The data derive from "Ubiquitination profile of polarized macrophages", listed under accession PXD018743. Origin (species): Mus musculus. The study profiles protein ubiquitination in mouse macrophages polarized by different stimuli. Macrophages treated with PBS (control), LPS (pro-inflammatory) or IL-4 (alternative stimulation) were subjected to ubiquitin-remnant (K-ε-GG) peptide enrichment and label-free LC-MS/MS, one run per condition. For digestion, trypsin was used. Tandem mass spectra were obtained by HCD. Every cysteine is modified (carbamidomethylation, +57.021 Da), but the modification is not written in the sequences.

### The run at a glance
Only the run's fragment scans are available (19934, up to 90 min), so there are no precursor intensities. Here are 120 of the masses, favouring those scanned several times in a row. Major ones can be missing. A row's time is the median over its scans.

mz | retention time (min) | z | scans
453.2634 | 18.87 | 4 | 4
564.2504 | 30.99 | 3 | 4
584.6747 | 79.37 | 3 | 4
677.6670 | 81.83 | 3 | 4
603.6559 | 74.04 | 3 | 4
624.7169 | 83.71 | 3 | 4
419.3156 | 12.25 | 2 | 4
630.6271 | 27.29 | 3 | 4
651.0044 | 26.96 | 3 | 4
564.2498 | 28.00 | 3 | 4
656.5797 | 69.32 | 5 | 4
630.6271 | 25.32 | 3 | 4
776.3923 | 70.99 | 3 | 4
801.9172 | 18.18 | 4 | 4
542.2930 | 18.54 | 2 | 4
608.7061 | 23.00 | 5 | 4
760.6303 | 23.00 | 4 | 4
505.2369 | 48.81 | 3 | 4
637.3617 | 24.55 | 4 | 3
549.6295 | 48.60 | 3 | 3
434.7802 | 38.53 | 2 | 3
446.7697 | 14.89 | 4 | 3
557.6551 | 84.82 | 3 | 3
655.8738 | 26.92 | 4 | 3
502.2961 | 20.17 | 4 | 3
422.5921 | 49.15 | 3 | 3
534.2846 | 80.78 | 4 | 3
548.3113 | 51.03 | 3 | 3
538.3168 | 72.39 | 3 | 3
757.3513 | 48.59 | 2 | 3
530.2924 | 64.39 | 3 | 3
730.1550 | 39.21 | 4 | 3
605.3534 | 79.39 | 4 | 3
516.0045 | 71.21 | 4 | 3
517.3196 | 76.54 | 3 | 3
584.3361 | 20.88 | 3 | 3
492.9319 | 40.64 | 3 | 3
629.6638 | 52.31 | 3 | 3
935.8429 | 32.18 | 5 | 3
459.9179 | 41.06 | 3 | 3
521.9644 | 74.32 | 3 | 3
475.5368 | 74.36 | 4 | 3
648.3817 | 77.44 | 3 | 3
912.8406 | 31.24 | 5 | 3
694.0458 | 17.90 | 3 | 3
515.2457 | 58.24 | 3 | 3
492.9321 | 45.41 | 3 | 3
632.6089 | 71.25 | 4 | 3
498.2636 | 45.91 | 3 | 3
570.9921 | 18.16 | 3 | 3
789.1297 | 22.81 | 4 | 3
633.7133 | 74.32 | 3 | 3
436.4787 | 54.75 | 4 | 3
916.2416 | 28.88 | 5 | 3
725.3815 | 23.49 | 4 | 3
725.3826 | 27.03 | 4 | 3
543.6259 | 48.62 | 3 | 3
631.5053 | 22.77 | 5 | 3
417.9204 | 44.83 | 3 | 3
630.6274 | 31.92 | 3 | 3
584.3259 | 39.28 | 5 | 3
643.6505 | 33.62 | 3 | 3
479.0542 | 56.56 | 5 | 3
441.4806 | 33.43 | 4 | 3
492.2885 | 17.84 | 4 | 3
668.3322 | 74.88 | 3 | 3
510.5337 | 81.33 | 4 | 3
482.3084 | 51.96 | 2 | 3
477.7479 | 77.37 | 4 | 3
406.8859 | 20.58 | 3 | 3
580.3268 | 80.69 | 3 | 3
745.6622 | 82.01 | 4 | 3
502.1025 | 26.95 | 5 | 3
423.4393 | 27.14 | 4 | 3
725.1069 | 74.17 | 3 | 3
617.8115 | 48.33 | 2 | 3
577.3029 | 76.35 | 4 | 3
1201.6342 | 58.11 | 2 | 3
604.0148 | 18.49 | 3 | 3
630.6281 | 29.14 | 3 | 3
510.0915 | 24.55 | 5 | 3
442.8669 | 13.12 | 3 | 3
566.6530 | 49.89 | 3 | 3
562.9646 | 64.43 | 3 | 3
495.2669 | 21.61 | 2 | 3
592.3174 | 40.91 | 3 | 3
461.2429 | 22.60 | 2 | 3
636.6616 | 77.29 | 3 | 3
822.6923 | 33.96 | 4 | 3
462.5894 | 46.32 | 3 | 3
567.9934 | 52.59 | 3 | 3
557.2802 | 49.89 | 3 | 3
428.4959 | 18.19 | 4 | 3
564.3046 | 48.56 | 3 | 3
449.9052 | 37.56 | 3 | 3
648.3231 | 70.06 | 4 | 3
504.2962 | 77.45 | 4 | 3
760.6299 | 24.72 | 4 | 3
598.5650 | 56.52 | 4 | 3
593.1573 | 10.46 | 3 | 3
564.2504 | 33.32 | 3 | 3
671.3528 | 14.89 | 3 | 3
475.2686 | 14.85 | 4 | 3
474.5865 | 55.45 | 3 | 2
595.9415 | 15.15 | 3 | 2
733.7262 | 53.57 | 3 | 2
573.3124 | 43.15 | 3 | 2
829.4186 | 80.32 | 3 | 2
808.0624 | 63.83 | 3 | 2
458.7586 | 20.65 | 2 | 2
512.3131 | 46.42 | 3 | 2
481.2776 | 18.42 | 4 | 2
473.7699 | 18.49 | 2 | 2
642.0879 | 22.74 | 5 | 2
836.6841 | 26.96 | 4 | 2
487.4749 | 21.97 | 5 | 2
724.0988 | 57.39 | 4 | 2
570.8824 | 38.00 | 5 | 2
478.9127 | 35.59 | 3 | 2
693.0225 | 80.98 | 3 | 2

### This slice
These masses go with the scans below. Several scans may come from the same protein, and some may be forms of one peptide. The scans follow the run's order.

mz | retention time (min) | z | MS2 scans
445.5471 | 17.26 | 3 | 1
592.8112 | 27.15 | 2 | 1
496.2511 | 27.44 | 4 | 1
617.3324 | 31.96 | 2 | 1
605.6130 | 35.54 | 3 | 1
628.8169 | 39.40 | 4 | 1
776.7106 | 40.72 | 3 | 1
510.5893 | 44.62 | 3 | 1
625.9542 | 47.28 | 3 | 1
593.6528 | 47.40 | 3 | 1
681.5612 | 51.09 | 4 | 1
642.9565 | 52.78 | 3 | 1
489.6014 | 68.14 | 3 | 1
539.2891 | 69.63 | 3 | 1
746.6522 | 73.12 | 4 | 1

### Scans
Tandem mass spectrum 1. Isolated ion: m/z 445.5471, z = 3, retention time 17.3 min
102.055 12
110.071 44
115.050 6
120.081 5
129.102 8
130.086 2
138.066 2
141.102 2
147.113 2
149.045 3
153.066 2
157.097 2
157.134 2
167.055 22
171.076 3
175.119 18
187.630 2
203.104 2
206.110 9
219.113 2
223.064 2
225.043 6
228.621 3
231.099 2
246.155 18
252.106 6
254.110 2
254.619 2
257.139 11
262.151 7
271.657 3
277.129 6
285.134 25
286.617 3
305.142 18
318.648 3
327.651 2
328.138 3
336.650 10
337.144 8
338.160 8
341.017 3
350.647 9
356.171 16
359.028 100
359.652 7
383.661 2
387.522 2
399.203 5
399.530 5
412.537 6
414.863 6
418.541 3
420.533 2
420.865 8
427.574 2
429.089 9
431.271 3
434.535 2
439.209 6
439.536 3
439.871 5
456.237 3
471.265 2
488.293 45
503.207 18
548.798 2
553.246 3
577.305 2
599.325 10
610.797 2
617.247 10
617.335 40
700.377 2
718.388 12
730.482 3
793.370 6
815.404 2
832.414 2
Sequences that fit:
  HFAM[+15.9949]NTEK[+114.0429]AR [99%]
Protein: Baculoviral IAP repeat-containing protein 3 (Birc3, O08863)
Fragment assignments: y3 = 488.293, immonium H = 110.071, y4 = 617.335, b2 = 285.134, y2 = 246.155, y1 = 175.119, b4 = 503.207, b3 = 356.171, immonium E = 102.055, y5 = 718.388, a2 = 257.139, y4-H2O = 599.325, b5 = 617.247, b6-H2O^2 = 350.647, b3-H2O = 338.160, b6^2 = 359.652, b4^2 = 252.106, b4-CH4SO = 439.209, parent-NH3^3 = 439.871, immonium F = 120.081, y6-NH3 = 815.404, y5-H2O = 700.377, y3-NH3 = 471.265, int. TE-CO = 203.104, int. FA = 219.113, int. TE = 231.099

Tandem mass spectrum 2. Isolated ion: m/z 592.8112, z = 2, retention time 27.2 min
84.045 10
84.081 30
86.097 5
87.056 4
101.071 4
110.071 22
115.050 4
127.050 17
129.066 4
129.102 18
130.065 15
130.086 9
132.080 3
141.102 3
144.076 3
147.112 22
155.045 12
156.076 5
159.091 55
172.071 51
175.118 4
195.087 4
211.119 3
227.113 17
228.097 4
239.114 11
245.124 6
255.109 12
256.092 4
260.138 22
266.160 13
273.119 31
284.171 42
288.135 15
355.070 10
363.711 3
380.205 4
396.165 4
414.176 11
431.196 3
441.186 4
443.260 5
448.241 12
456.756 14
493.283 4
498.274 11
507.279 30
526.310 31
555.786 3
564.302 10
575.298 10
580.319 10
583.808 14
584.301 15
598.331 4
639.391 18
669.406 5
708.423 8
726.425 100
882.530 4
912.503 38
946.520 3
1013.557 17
Sequences that fit:
  GNTWSLK[+114.0429]HK [99%]
Protein: Lysosomal acid lipase/cholesteryl ester hydrolase (Lipa, Q9Z0M5)
Fragment assignments: y5 = 726.425, immonium W = 159.091, b2 = 172.071, y2 = 284.171, y6 = 912.503, b3 = 273.119, y3 = 526.310, immonium K-NH3 = 84.081, y7^2 = 507.279, int. TW-CO = 260.138, y1 = 147.112, immonium H = 110.071, y4 = 639.391, y1-H2O = 129.102, y7 = 1013.557, int. TW = 288.135, parent-NH3^2 = 584.301, y6^2 = 456.756, parent-H2O^2 = 583.808, y2-H2O = 266.160, b2-NH3 = 155.045, y6-NH3^2 = 448.241, b3-H2O = 255.109, y7-H2O^2 = 498.274, int. SLK[+114.0429]H = 580.319, y8^2 = 564.302, y1-NH3 = 130.086, a3 = 245.124, int. SLK[+114.0429] = 443.260, immonium L/I = 86.097, int. K[+114.0429]H = 380.205, b3-NH3 = 256.092, immonium N = 87.056, b4-H2O = 441.186, y8-NH3^2 = 555.786, a2 = 144.076

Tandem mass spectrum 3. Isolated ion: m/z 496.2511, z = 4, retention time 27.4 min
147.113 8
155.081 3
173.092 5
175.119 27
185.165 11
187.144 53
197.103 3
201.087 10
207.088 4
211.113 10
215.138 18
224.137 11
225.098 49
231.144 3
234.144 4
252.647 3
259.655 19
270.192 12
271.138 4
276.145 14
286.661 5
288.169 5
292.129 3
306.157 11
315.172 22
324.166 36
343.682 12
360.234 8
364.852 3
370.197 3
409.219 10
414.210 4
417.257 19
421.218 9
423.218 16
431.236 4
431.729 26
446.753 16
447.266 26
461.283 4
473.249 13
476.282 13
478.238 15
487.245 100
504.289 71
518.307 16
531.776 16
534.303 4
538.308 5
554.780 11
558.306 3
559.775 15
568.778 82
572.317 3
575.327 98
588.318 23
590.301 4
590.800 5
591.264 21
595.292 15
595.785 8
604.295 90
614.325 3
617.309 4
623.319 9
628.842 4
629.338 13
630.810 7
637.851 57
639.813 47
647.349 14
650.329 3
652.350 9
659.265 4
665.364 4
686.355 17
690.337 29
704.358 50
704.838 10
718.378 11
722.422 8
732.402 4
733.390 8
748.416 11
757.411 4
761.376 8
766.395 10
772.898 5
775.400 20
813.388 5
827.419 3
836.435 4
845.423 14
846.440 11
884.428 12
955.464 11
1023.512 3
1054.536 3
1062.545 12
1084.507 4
Sequences that fit:
  HSVPLSSHQYAAEASK[+114.0429]R [99%]
Protein: Retroelement silencing factor 1 (Resf1, Q5DTW7)
Fragment assignments: b9^2 = 487.245, y4 = 575.327, b11^2 = 604.295, b10^2 = 568.778, y3 = 504.289, b2 = 225.098, b12^2 = 639.813, b3 = 324.166, y1 = 175.119, y6 = 775.400, y2 = 417.257, y5-H2O = 686.355, b8^2 = 423.218, b11-H2O^2 = 595.292, b10-H2O^2 = 559.775, b9-H2O^2 = 478.238, b8 = 845.423, y5-H2O^2 = 343.682, b9-H2O = 955.464, b3-H2O = 306.157, y7 = 846.440, b4^2 = 211.113, int. AE = 201.087, b4 = 421.218, b11-NH3^2 = 595.785, b12-H2O^2 = 630.810, int. AE-CO = 173.092, y4^2 = 288.169, b8-H2O^2 = 414.210, b5 = 534.303, b2-H2O = 207.088, a2 = 197.103, y3^2 = 252.647, b8-H2O = 827.419, int. QY = 292.129, int. PLSSHQ = 650.329

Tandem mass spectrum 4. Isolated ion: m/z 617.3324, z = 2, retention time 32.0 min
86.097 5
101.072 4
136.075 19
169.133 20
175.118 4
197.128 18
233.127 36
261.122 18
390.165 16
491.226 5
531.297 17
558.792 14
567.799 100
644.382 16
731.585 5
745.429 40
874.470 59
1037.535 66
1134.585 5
Sequences that fit:
  VPYETLNK[+114.0429]R [99%]
Protein: E3 ubiquitin-protein transferase MAEA (Maea, Q4VC33)
Fragment assignments: y8^2 = 567.799, y7 = 1037.535, y6 = 874.470, y5 = 745.429, int. PY-CO = 233.127, a2 = 169.133, immonium Y = 136.075, b2 = 197.128, int. PY = 261.122, y3 = 531.297, int. PYE = 390.165, y4 = 644.382, y8-H2O^2 = 558.792, y8 = 1134.585, immonium L/I = 86.097, y1 = 175.118

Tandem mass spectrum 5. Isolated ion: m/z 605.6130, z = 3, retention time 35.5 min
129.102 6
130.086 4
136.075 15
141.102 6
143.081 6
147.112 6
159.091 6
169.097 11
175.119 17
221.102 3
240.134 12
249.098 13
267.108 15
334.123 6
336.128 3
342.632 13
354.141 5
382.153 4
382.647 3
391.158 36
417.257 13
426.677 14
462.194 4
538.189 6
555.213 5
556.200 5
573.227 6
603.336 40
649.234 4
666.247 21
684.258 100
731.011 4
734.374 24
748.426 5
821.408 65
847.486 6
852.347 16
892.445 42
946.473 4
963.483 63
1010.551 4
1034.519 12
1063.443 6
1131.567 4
Sequences that fit:
  EHSSDQPAAASMWK[+114.0429]R [99%]
Protein: E3 ubiquitin-protein transferase MAEA (Maea, Q4VC33)
Fragment assignments: b6 = 684.258, y5 = 821.408, y7 = 963.483, y6 = 892.445, y3 = 603.336, b7^2 = 391.158, y4 = 734.374, b6-H2O = 666.247, y1 = 175.119, b8 = 852.347, b2 = 267.108, b8^2 = 426.677, b2-H2O = 249.098, b6^2 = 342.632, y2 = 417.257, int. PAA = 240.134, y8 = 1034.519, int. PA = 169.097, immonium W = 159.091, b11-H2O = 1063.443, b5-H2O = 538.189, int. PA-CO = 141.102, b6-NH3^2 = 334.123, int. AA = 143.081, b5 = 556.200, b3 = 354.141, y9 = 1131.567, b7-H2O^2 = 382.153, b9^2 = 462.194, b3-H2O = 336.128, b7-NH3^2 = 382.647

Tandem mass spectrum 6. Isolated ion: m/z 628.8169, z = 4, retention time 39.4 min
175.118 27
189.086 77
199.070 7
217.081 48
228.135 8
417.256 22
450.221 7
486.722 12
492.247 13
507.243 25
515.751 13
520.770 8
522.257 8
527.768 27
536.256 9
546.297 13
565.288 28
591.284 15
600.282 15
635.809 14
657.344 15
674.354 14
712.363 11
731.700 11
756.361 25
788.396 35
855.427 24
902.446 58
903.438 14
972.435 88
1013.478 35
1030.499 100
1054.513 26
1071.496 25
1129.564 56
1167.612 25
Sequences that fit:
  SESVRPSGDGVQALVQNNQEK[+114.0429]R [99%]
Protein: Retroelement silencing factor 1 (Resf1, Q5DTW7)
Fragment assignments: y7 = 1030.499, b10 = 972.435, a2 = 189.086, y6 = 902.446, y8 = 1129.564, b2 = 217.081, y5 = 788.396, y7-NH3 = 1013.478, y8^2 = 565.288, y1 = 175.118, y7-NH3^2 = 507.243, b11 = 1071.496, y2 = 417.256, b12-H2O^2 = 591.284, y10^2 = 657.344, b12^2 = 600.282, b13^2 = 635.809, y4 = 674.354, y3 = 546.297, y7^2 = 515.751, b10^2 = 486.722, y11-H2O^2 = 712.363, b11^2 = 536.256, int. VQ = 228.135, b2-H2O = 199.070

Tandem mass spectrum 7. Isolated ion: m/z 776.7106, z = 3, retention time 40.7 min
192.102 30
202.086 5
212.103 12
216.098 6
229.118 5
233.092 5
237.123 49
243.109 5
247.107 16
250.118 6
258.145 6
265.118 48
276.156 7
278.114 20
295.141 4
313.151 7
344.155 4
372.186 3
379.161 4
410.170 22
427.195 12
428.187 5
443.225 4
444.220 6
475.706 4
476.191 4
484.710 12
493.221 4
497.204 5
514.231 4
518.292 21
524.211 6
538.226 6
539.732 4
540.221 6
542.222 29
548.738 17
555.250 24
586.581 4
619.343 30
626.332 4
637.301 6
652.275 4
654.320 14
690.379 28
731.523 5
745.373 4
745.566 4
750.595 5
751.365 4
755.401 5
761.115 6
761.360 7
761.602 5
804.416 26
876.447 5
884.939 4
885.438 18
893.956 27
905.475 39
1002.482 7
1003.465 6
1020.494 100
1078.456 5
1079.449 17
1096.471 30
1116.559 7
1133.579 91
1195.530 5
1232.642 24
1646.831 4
Sequences that fit:
  YTYNPNTNQVIDTNATK[+114.0429]EK [99%]
Protein: Retroelement silencing factor 1 (Resf1, Q5DTW7)
Fragment assignments: y8 = 1020.494, y9 = 1133.579, a2 = 237.123, b2 = 265.118, y7 = 905.475, y4 = 619.343, b9 = 1096.471, b4 = 542.222, y5 = 690.379, y15^2 = 893.956, y6 = 804.416, y10 = 1232.642, int. PNTNQ = 555.250, b3-H2O = 410.170, y3 = 518.292, int. YN = 278.114, y15-NH3^2 = 885.438, b9-NH3 = 1079.449, b2-H2O = 247.107, int. PNTNQV = 654.320, int. NPNT = 427.195, int. NP = 212.103, y9-NH3 = 1116.559, y8-H2O = 1002.482, int. PNT = 313.151, y2 = 276.156, int. NT = 216.098, y8-NH3 = 1003.465, b4-H2O = 524.211, y2-H2O = 258.145, int. YN-CO = 250.118, int. NQ = 243.109, int. ID = 229.118, b3 = 428.187, b9-H2O = 1078.456, b10 = 1195.530, y15-H2O^2 = 884.939, int. TYN = 379.161, a4 = 514.231, int. PNT-H2O = 295.141, int. TNQ = 344.155, int. TNQV = 443.225, int. K[+114.0429]E = 372.186

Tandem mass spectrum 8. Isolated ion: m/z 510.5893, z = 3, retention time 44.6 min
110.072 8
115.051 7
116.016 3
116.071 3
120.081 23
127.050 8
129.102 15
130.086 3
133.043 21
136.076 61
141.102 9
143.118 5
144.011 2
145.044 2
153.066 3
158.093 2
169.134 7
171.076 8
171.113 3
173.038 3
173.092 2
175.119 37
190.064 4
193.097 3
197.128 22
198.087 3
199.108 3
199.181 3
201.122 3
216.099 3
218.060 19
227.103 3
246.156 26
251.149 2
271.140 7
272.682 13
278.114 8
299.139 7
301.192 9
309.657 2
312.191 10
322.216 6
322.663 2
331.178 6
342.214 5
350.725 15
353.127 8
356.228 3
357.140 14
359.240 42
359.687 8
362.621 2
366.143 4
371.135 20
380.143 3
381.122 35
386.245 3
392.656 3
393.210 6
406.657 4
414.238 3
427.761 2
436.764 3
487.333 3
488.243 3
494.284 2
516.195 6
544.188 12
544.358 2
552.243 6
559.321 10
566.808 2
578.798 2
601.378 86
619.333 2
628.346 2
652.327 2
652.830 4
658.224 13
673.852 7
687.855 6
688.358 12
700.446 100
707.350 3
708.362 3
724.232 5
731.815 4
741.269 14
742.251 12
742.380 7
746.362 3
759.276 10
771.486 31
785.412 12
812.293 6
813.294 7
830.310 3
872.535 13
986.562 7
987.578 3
Sequences that fit:
  CGYYNTAVK[+114.0429]LAR [99%]
Protein: E3 ubiquitin-protein transferase MAEA (Maea, Q4VC33)
Fragment assignments: y5 = 700.446, y4 = 601.378, immonium Y = 136.076, y3 = 359.240, y1 = 175.119, b3 = 381.122, y6 = 771.486, y2 = 246.156, a1 = 133.043, b2 = 218.060, y5^2 = 350.725, b6-H2O = 741.269, y7 = 872.535, b5 = 658.224, b6-NH3 = 742.251, b4 = 544.188, b6 = 759.276, y4^2 = 301.192, a3 = 353.127, int. YN = 278.114, b7-NH3 = 813.294, y8 = 986.562, b7-H2O = 812.293, y3-NH3 = 342.214, int. AV-CO = 143.118, a2 = 190.064, y7^2 = 436.764, int. K[+114.0429]L = 356.228, int. NT = 216.099, b7 = 830.310, int. NT-H2O = 198.087, y6^2 = 386.245, int. AV = 171.113, y7-H2O^2 = 427.761, y9-NH3^2 = 566.808, y1-NH3 = 158.093, int. TA = 173.092

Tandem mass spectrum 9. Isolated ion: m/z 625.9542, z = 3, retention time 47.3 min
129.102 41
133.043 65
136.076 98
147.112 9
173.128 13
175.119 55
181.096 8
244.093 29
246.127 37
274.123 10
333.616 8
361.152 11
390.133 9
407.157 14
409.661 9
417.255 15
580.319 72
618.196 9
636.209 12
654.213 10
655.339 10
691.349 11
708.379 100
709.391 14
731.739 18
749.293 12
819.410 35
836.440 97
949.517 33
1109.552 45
Sequences that fit:
  QDYCSICLQQYK[+114.0429]R [99%]
Protein: Vacuolar protein sorting-associated protein 8 homolog (Vps8, Q0P5W1)
Fragment assignments: y4 = 708.379, immonium Y = 136.076, y5 = 836.440, y3 = 580.319, immonium C(cam) = 133.043, y1 = 175.119, y7 = 1109.552, int. IC-CO = 246.127, y5-NH3 = 819.410, y6 = 949.517, b2 = 244.093, y2 = 417.255, b3 = 407.157, b5-H2O = 636.209, b6-H2O = 749.293, y4-NH3 = 691.349, int. CSI = 361.152, y9^2 = 655.339, b5 = 654.213, int. IC = 274.123, b3-NH3 = 390.133

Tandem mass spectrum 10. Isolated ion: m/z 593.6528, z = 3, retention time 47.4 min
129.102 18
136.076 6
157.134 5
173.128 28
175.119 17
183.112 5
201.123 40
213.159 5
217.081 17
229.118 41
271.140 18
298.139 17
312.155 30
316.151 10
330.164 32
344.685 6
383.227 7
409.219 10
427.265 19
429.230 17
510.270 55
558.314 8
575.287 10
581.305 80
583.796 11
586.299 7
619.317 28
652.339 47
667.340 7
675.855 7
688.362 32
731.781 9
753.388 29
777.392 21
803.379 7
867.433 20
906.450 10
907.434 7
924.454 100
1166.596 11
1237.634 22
Sequences that fit:
  IDTVLAK[+114.0429]GNTAATSFR [99%]
Protein: Baculoviral IAP repeat-containing protein 3 (Birc3, O08863)
Fragment assignments: y9 = 924.454, y5 = 581.305, y4 = 510.270, y6 = 652.339, b2 = 229.118, a2 = 201.123, b3 = 330.164, b3-H2O = 312.155, y7 = 753.388, y11^2 = 619.317, y11 = 1237.634, y8 = 867.433, int. LAK[+114.0429] = 427.265, int. DT = 217.081, y1 = 175.119, b4 = 429.230, int. DTV-H2O = 298.139, y10^2 = 583.796, y10 = 1166.596, y9-H2O = 906.450, y3 = 409.219, y10-NH3^2 = 575.287, int. DTV = 316.151, y9-NH3 = 907.434, y12^2 = 675.855, y12-NH3^2 = 667.340, int. VL = 213.159

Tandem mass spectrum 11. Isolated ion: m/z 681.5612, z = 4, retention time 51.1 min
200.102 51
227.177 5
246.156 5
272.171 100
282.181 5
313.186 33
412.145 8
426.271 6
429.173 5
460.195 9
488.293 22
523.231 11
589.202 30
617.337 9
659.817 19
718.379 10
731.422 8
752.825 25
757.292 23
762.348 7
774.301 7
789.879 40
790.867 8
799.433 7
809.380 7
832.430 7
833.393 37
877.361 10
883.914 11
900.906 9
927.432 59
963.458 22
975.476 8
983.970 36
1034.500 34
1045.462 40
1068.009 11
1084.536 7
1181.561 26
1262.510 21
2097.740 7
Compared with scan 1, the neutral mass is about 1388.60 Da heavier. Recurring here: that scan's y2, y3, y4 and y5.
Sequences that fit:
  ANQDCPALSTSPYHFAMNTEK[+114.0429]AR [98%]
Protein: Baculoviral IAP repeat-containing protein 3 (Birc3, O08863)
Fragment assignments: y15^2 = 927.432, y12^2 = 789.879, y13^2 = 833.393, y16^2 = 983.970, y8 = 1034.500, b5 = 589.202, y9 = 1181.561, b7 = 757.292, y7 = 963.458, y3 = 488.293, y10^2 = 659.817, y18^2 = 1068.009, y14^2 = 883.914, y5 = 718.379, y4 = 617.337, b4-NH3 = 412.145, y6 = 832.430, b4 = 429.173, int. PAL = 282.181, y2 = 246.156

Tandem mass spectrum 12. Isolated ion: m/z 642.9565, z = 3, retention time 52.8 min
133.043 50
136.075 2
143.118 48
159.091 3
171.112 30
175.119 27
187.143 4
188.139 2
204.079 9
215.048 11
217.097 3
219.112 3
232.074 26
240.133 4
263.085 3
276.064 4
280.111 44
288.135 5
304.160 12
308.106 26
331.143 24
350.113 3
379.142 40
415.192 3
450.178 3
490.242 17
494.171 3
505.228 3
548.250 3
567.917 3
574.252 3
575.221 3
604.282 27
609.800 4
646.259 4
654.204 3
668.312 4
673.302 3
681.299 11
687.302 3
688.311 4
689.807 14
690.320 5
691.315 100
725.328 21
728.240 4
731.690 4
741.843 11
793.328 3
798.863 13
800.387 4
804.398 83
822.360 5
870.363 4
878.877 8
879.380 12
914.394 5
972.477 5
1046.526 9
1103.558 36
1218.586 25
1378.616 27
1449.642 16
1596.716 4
Sequences that fit:
  VACFACDGK[+114.0429]LSNWER [99%]
Protein: Baculoviral IAP repeat-containing protein 3 (Birc3, O08863)
Fragment assignments: y5 = 691.315, y6 = 804.398, immonium C(cam) = 133.043, a2 = 143.118, int. CF-CO = 280.111, int. ACF = 379.142, y8 = 1103.558, b2 = 171.112, y4 = 604.282, y10 = 1378.616, y1 = 175.119, int. CF = 308.106, int. AC = 232.074, y9 = 1218.586, b3 = 331.143, y11^2 = 725.328, y3 = 490.242, y11 = 1449.642, y10^2 = 689.807, y12^2 = 798.863, y2 = 304.160, y13^2+i = 879.380, y10-NH3^2 = 681.299, y7 = 1046.526, int. AC-CO = 204.079, y13^2 = 878.877, y14^2 = 914.394, y12 = 1596.716, y13-NH3^2 = 870.363, int. CD = 276.064, y9^2 = 609.800, int. FA = 219.112, int. ACFA = 450.178, int. FACD = 494.171, y5-H2O = 673.302, int. CDGK[+114.0429] = 575.221, int. DGK[+114.0429] = 415.192, immonium W = 159.091

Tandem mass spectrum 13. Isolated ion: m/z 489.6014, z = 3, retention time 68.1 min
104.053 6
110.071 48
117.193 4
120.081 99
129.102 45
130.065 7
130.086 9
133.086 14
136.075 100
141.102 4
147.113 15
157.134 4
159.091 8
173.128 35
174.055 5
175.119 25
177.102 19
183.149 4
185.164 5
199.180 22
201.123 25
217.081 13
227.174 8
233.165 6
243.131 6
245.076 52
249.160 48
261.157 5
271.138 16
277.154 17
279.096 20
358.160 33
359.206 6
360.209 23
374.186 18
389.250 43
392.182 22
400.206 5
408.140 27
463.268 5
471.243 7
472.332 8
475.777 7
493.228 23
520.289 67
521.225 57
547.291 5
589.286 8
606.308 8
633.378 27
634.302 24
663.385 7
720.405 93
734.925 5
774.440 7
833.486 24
Sequences that fit:
  LYDEIISLMK[+114.0429]K [99%]
Protein: Lysosomal acid lipase/cholesteryl ester hydrolase (Lipa, Q9Z0M5)
Fragment assignments: immonium Y = 136.075, y5 = 720.405, y3 = 520.289, b4 = 521.225, int. DE = 245.076, a2 = 249.160, y1-H2O = 129.102, y2 = 389.250, int. IS-CO = 173.128, int. DEI = 358.160, int. YDE = 408.140, y4 = 633.378, int. IS = 201.123, b5 = 634.302, y6 = 833.486, a4 = 493.228, int. II-CO = 199.180, b3 = 392.182, int. YD = 279.096, int. MK[+114.0429] = 374.186, b2 = 277.154, y1 = 147.113, int. DE-CO = 217.081, y1-NH3 = 130.086, a5 = 606.308, int. II = 227.174, int. DEII = 471.243, immonium M = 104.053

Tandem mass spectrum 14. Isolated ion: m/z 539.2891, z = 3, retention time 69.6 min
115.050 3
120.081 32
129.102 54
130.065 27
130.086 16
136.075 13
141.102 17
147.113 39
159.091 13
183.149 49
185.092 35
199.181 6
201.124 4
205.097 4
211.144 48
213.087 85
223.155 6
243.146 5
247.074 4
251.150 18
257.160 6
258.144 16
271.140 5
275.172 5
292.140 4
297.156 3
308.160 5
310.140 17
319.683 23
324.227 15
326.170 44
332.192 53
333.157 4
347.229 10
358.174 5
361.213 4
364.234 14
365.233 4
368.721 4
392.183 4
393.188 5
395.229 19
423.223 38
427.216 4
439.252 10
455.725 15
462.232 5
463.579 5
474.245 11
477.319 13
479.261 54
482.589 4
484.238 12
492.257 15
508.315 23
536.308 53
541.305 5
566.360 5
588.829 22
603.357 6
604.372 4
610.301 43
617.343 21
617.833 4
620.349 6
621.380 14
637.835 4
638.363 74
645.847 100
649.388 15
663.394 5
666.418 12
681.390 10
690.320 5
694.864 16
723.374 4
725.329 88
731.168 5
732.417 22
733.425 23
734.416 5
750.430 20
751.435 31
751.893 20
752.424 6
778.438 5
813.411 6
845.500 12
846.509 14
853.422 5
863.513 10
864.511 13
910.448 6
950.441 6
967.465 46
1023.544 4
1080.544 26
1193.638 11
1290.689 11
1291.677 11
Sequences that fit:
  LPDPLLK[+114.0429]DMFGQK [99%]
Protein: Lysosomal acid lipase/cholesteryl ester hydrolase (Lipa, Q9Z0M5)
Fragment assignments: y10^2 = 645.847, y6 = 725.329, int. PD = 213.087, y1-H2O = 129.102, y4 = 479.261, y3 = 332.192, b5 = 536.308, a2 = 183.149, b2 = 211.144, y7 = 967.465, b3 = 326.170, y5 = 610.301, y1 = 147.113, b4 = 423.223, int. PD-CO = 185.092, immonium F = 120.081, y8 = 1080.544, a5 = 508.315, y12^2 = 751.893, a4 = 395.229, int. PDP = 310.140, y2-NH3 = 258.144, y1-NH3 = 130.086, b6 = 649.388, int. PLL = 324.227, y7^2 = 484.238, y10 = 1290.689, y9 = 1193.638, int. DPLL = 439.252, int. PLLK[+114.0429]D = 681.390, y2-H2O = 257.160, y7-NH3 = 950.441, y4-NH3 = 462.232, b3-H2O = 308.160, y2 = 275.172, int. K[+114.0429]D = 358.174, int. DM = 247.074, int. FG = 205.097, int. FGQ = 333.157
Apparently also in the isolation window: HLILWSLLPGHTVK, 3+, precursor 538.66. Ions: b2 = 251.150, y3 = 347.229, b3 = 364.234, b4 = 477.319, y5 = 541.305, y6 = 638.363, b5 = 663.394, b6 = 750.430, b7 = 863.513

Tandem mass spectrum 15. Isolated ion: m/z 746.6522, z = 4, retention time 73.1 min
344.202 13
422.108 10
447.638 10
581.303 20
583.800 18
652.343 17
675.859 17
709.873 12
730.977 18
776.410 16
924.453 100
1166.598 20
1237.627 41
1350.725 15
Compared with scan 10, this peptide measures about 1204.64 Da heavier. Recurring here: that scan's y5, y6, y9, y10, y10^2, y11 and y12^2.
Sequences that fit:
  QKPHTLQASTLIDTVLAK[+114.0429]GNTAATSFR [60%]
Protein: Baculoviral IAP repeat-containing protein 3 (Birc3, O08863), if the peptide is right
Fragment assignments: y9 = 924.453, y11 = 1237.627, y10 = 1166.598, y5 = 581.303, y10^2 = 583.800, y6 = 652.343, y12^2 = 675.859, y12 = 1350.725, b6-H2O^2 = 344.202

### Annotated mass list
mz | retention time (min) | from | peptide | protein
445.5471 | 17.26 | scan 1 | HFAM[+15.9949]NTEK[+114.0429]AR | Birc3
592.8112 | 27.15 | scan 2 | GNTWSLK[+114.0429]HK | Lipa
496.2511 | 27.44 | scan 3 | HSVPLSSHQYAAEASK[+114.0429]R | Resf1
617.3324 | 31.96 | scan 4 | VPYETLNK[+114.0429]R | Maea
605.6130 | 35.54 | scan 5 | EHSSDQPAAASMWK[+114.0429]R | Maea
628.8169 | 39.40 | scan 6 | SESVRPSGDGVQALVQNNQEK[+114.0429]R | Resf1
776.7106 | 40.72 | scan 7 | YTYNPNTNQVIDTNATK[+114.0429]EK | Resf1
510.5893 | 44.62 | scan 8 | CGYYNTAVK[+114.0429]LAR | Maea
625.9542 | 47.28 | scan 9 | QDYCSICLQQYK[+114.0429]R | Vps8
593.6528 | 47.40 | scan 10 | IDTVLAK[+114.0429]GNTAATSFR | Birc3
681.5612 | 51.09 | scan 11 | ANQDCPALSTSPYHFAMNTEK[+114.0429]AR | Birc3
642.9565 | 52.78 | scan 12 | VACFACDGK[+114.0429]LSNWER | Birc3
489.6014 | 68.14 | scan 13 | LYDEIISLMK[+114.0429]K | Lipa
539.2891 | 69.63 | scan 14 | LPDPLLK[+114.0429]DMFGQK | Lipa
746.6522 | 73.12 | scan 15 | QKPHTLQASTLIDTVLAK[+114.0429]GNTAATSFR (uncertain) | Birc3, if the peptide is right

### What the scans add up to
- Scans 1, 10, 11 and 12: 4 peptides of Baculoviral IAP repeat-containing protein 3 (Birc3, O08863). These scans cover residues 148-170, 201-215 and 492-507 of its 600 residues. Scan 15 may belong here too.
- Scans 2, 13 and 14: 3 peptides of Lysosomal acid lipase/cholesteryl ester hydrolase (Lipa, Q9Z0M5). These scans cover residues 120-128, 217-229 and 385-395 of its 397 residues.
- Scans 3, 6 and 7: 3 peptides of Retroelement silencing factor 1 (Resf1, Q5DTW7). These scans cover residues 253-269, 345-366 and 368-386 of its 1521 residues.
- Scans 4, 5 and 8: 3 peptides of E3 ubiquitin-protein transferase MAEA (Maea, Q4VC33). These scans cover residues 24-32, 108-122 and 136-147 of its 396 residues.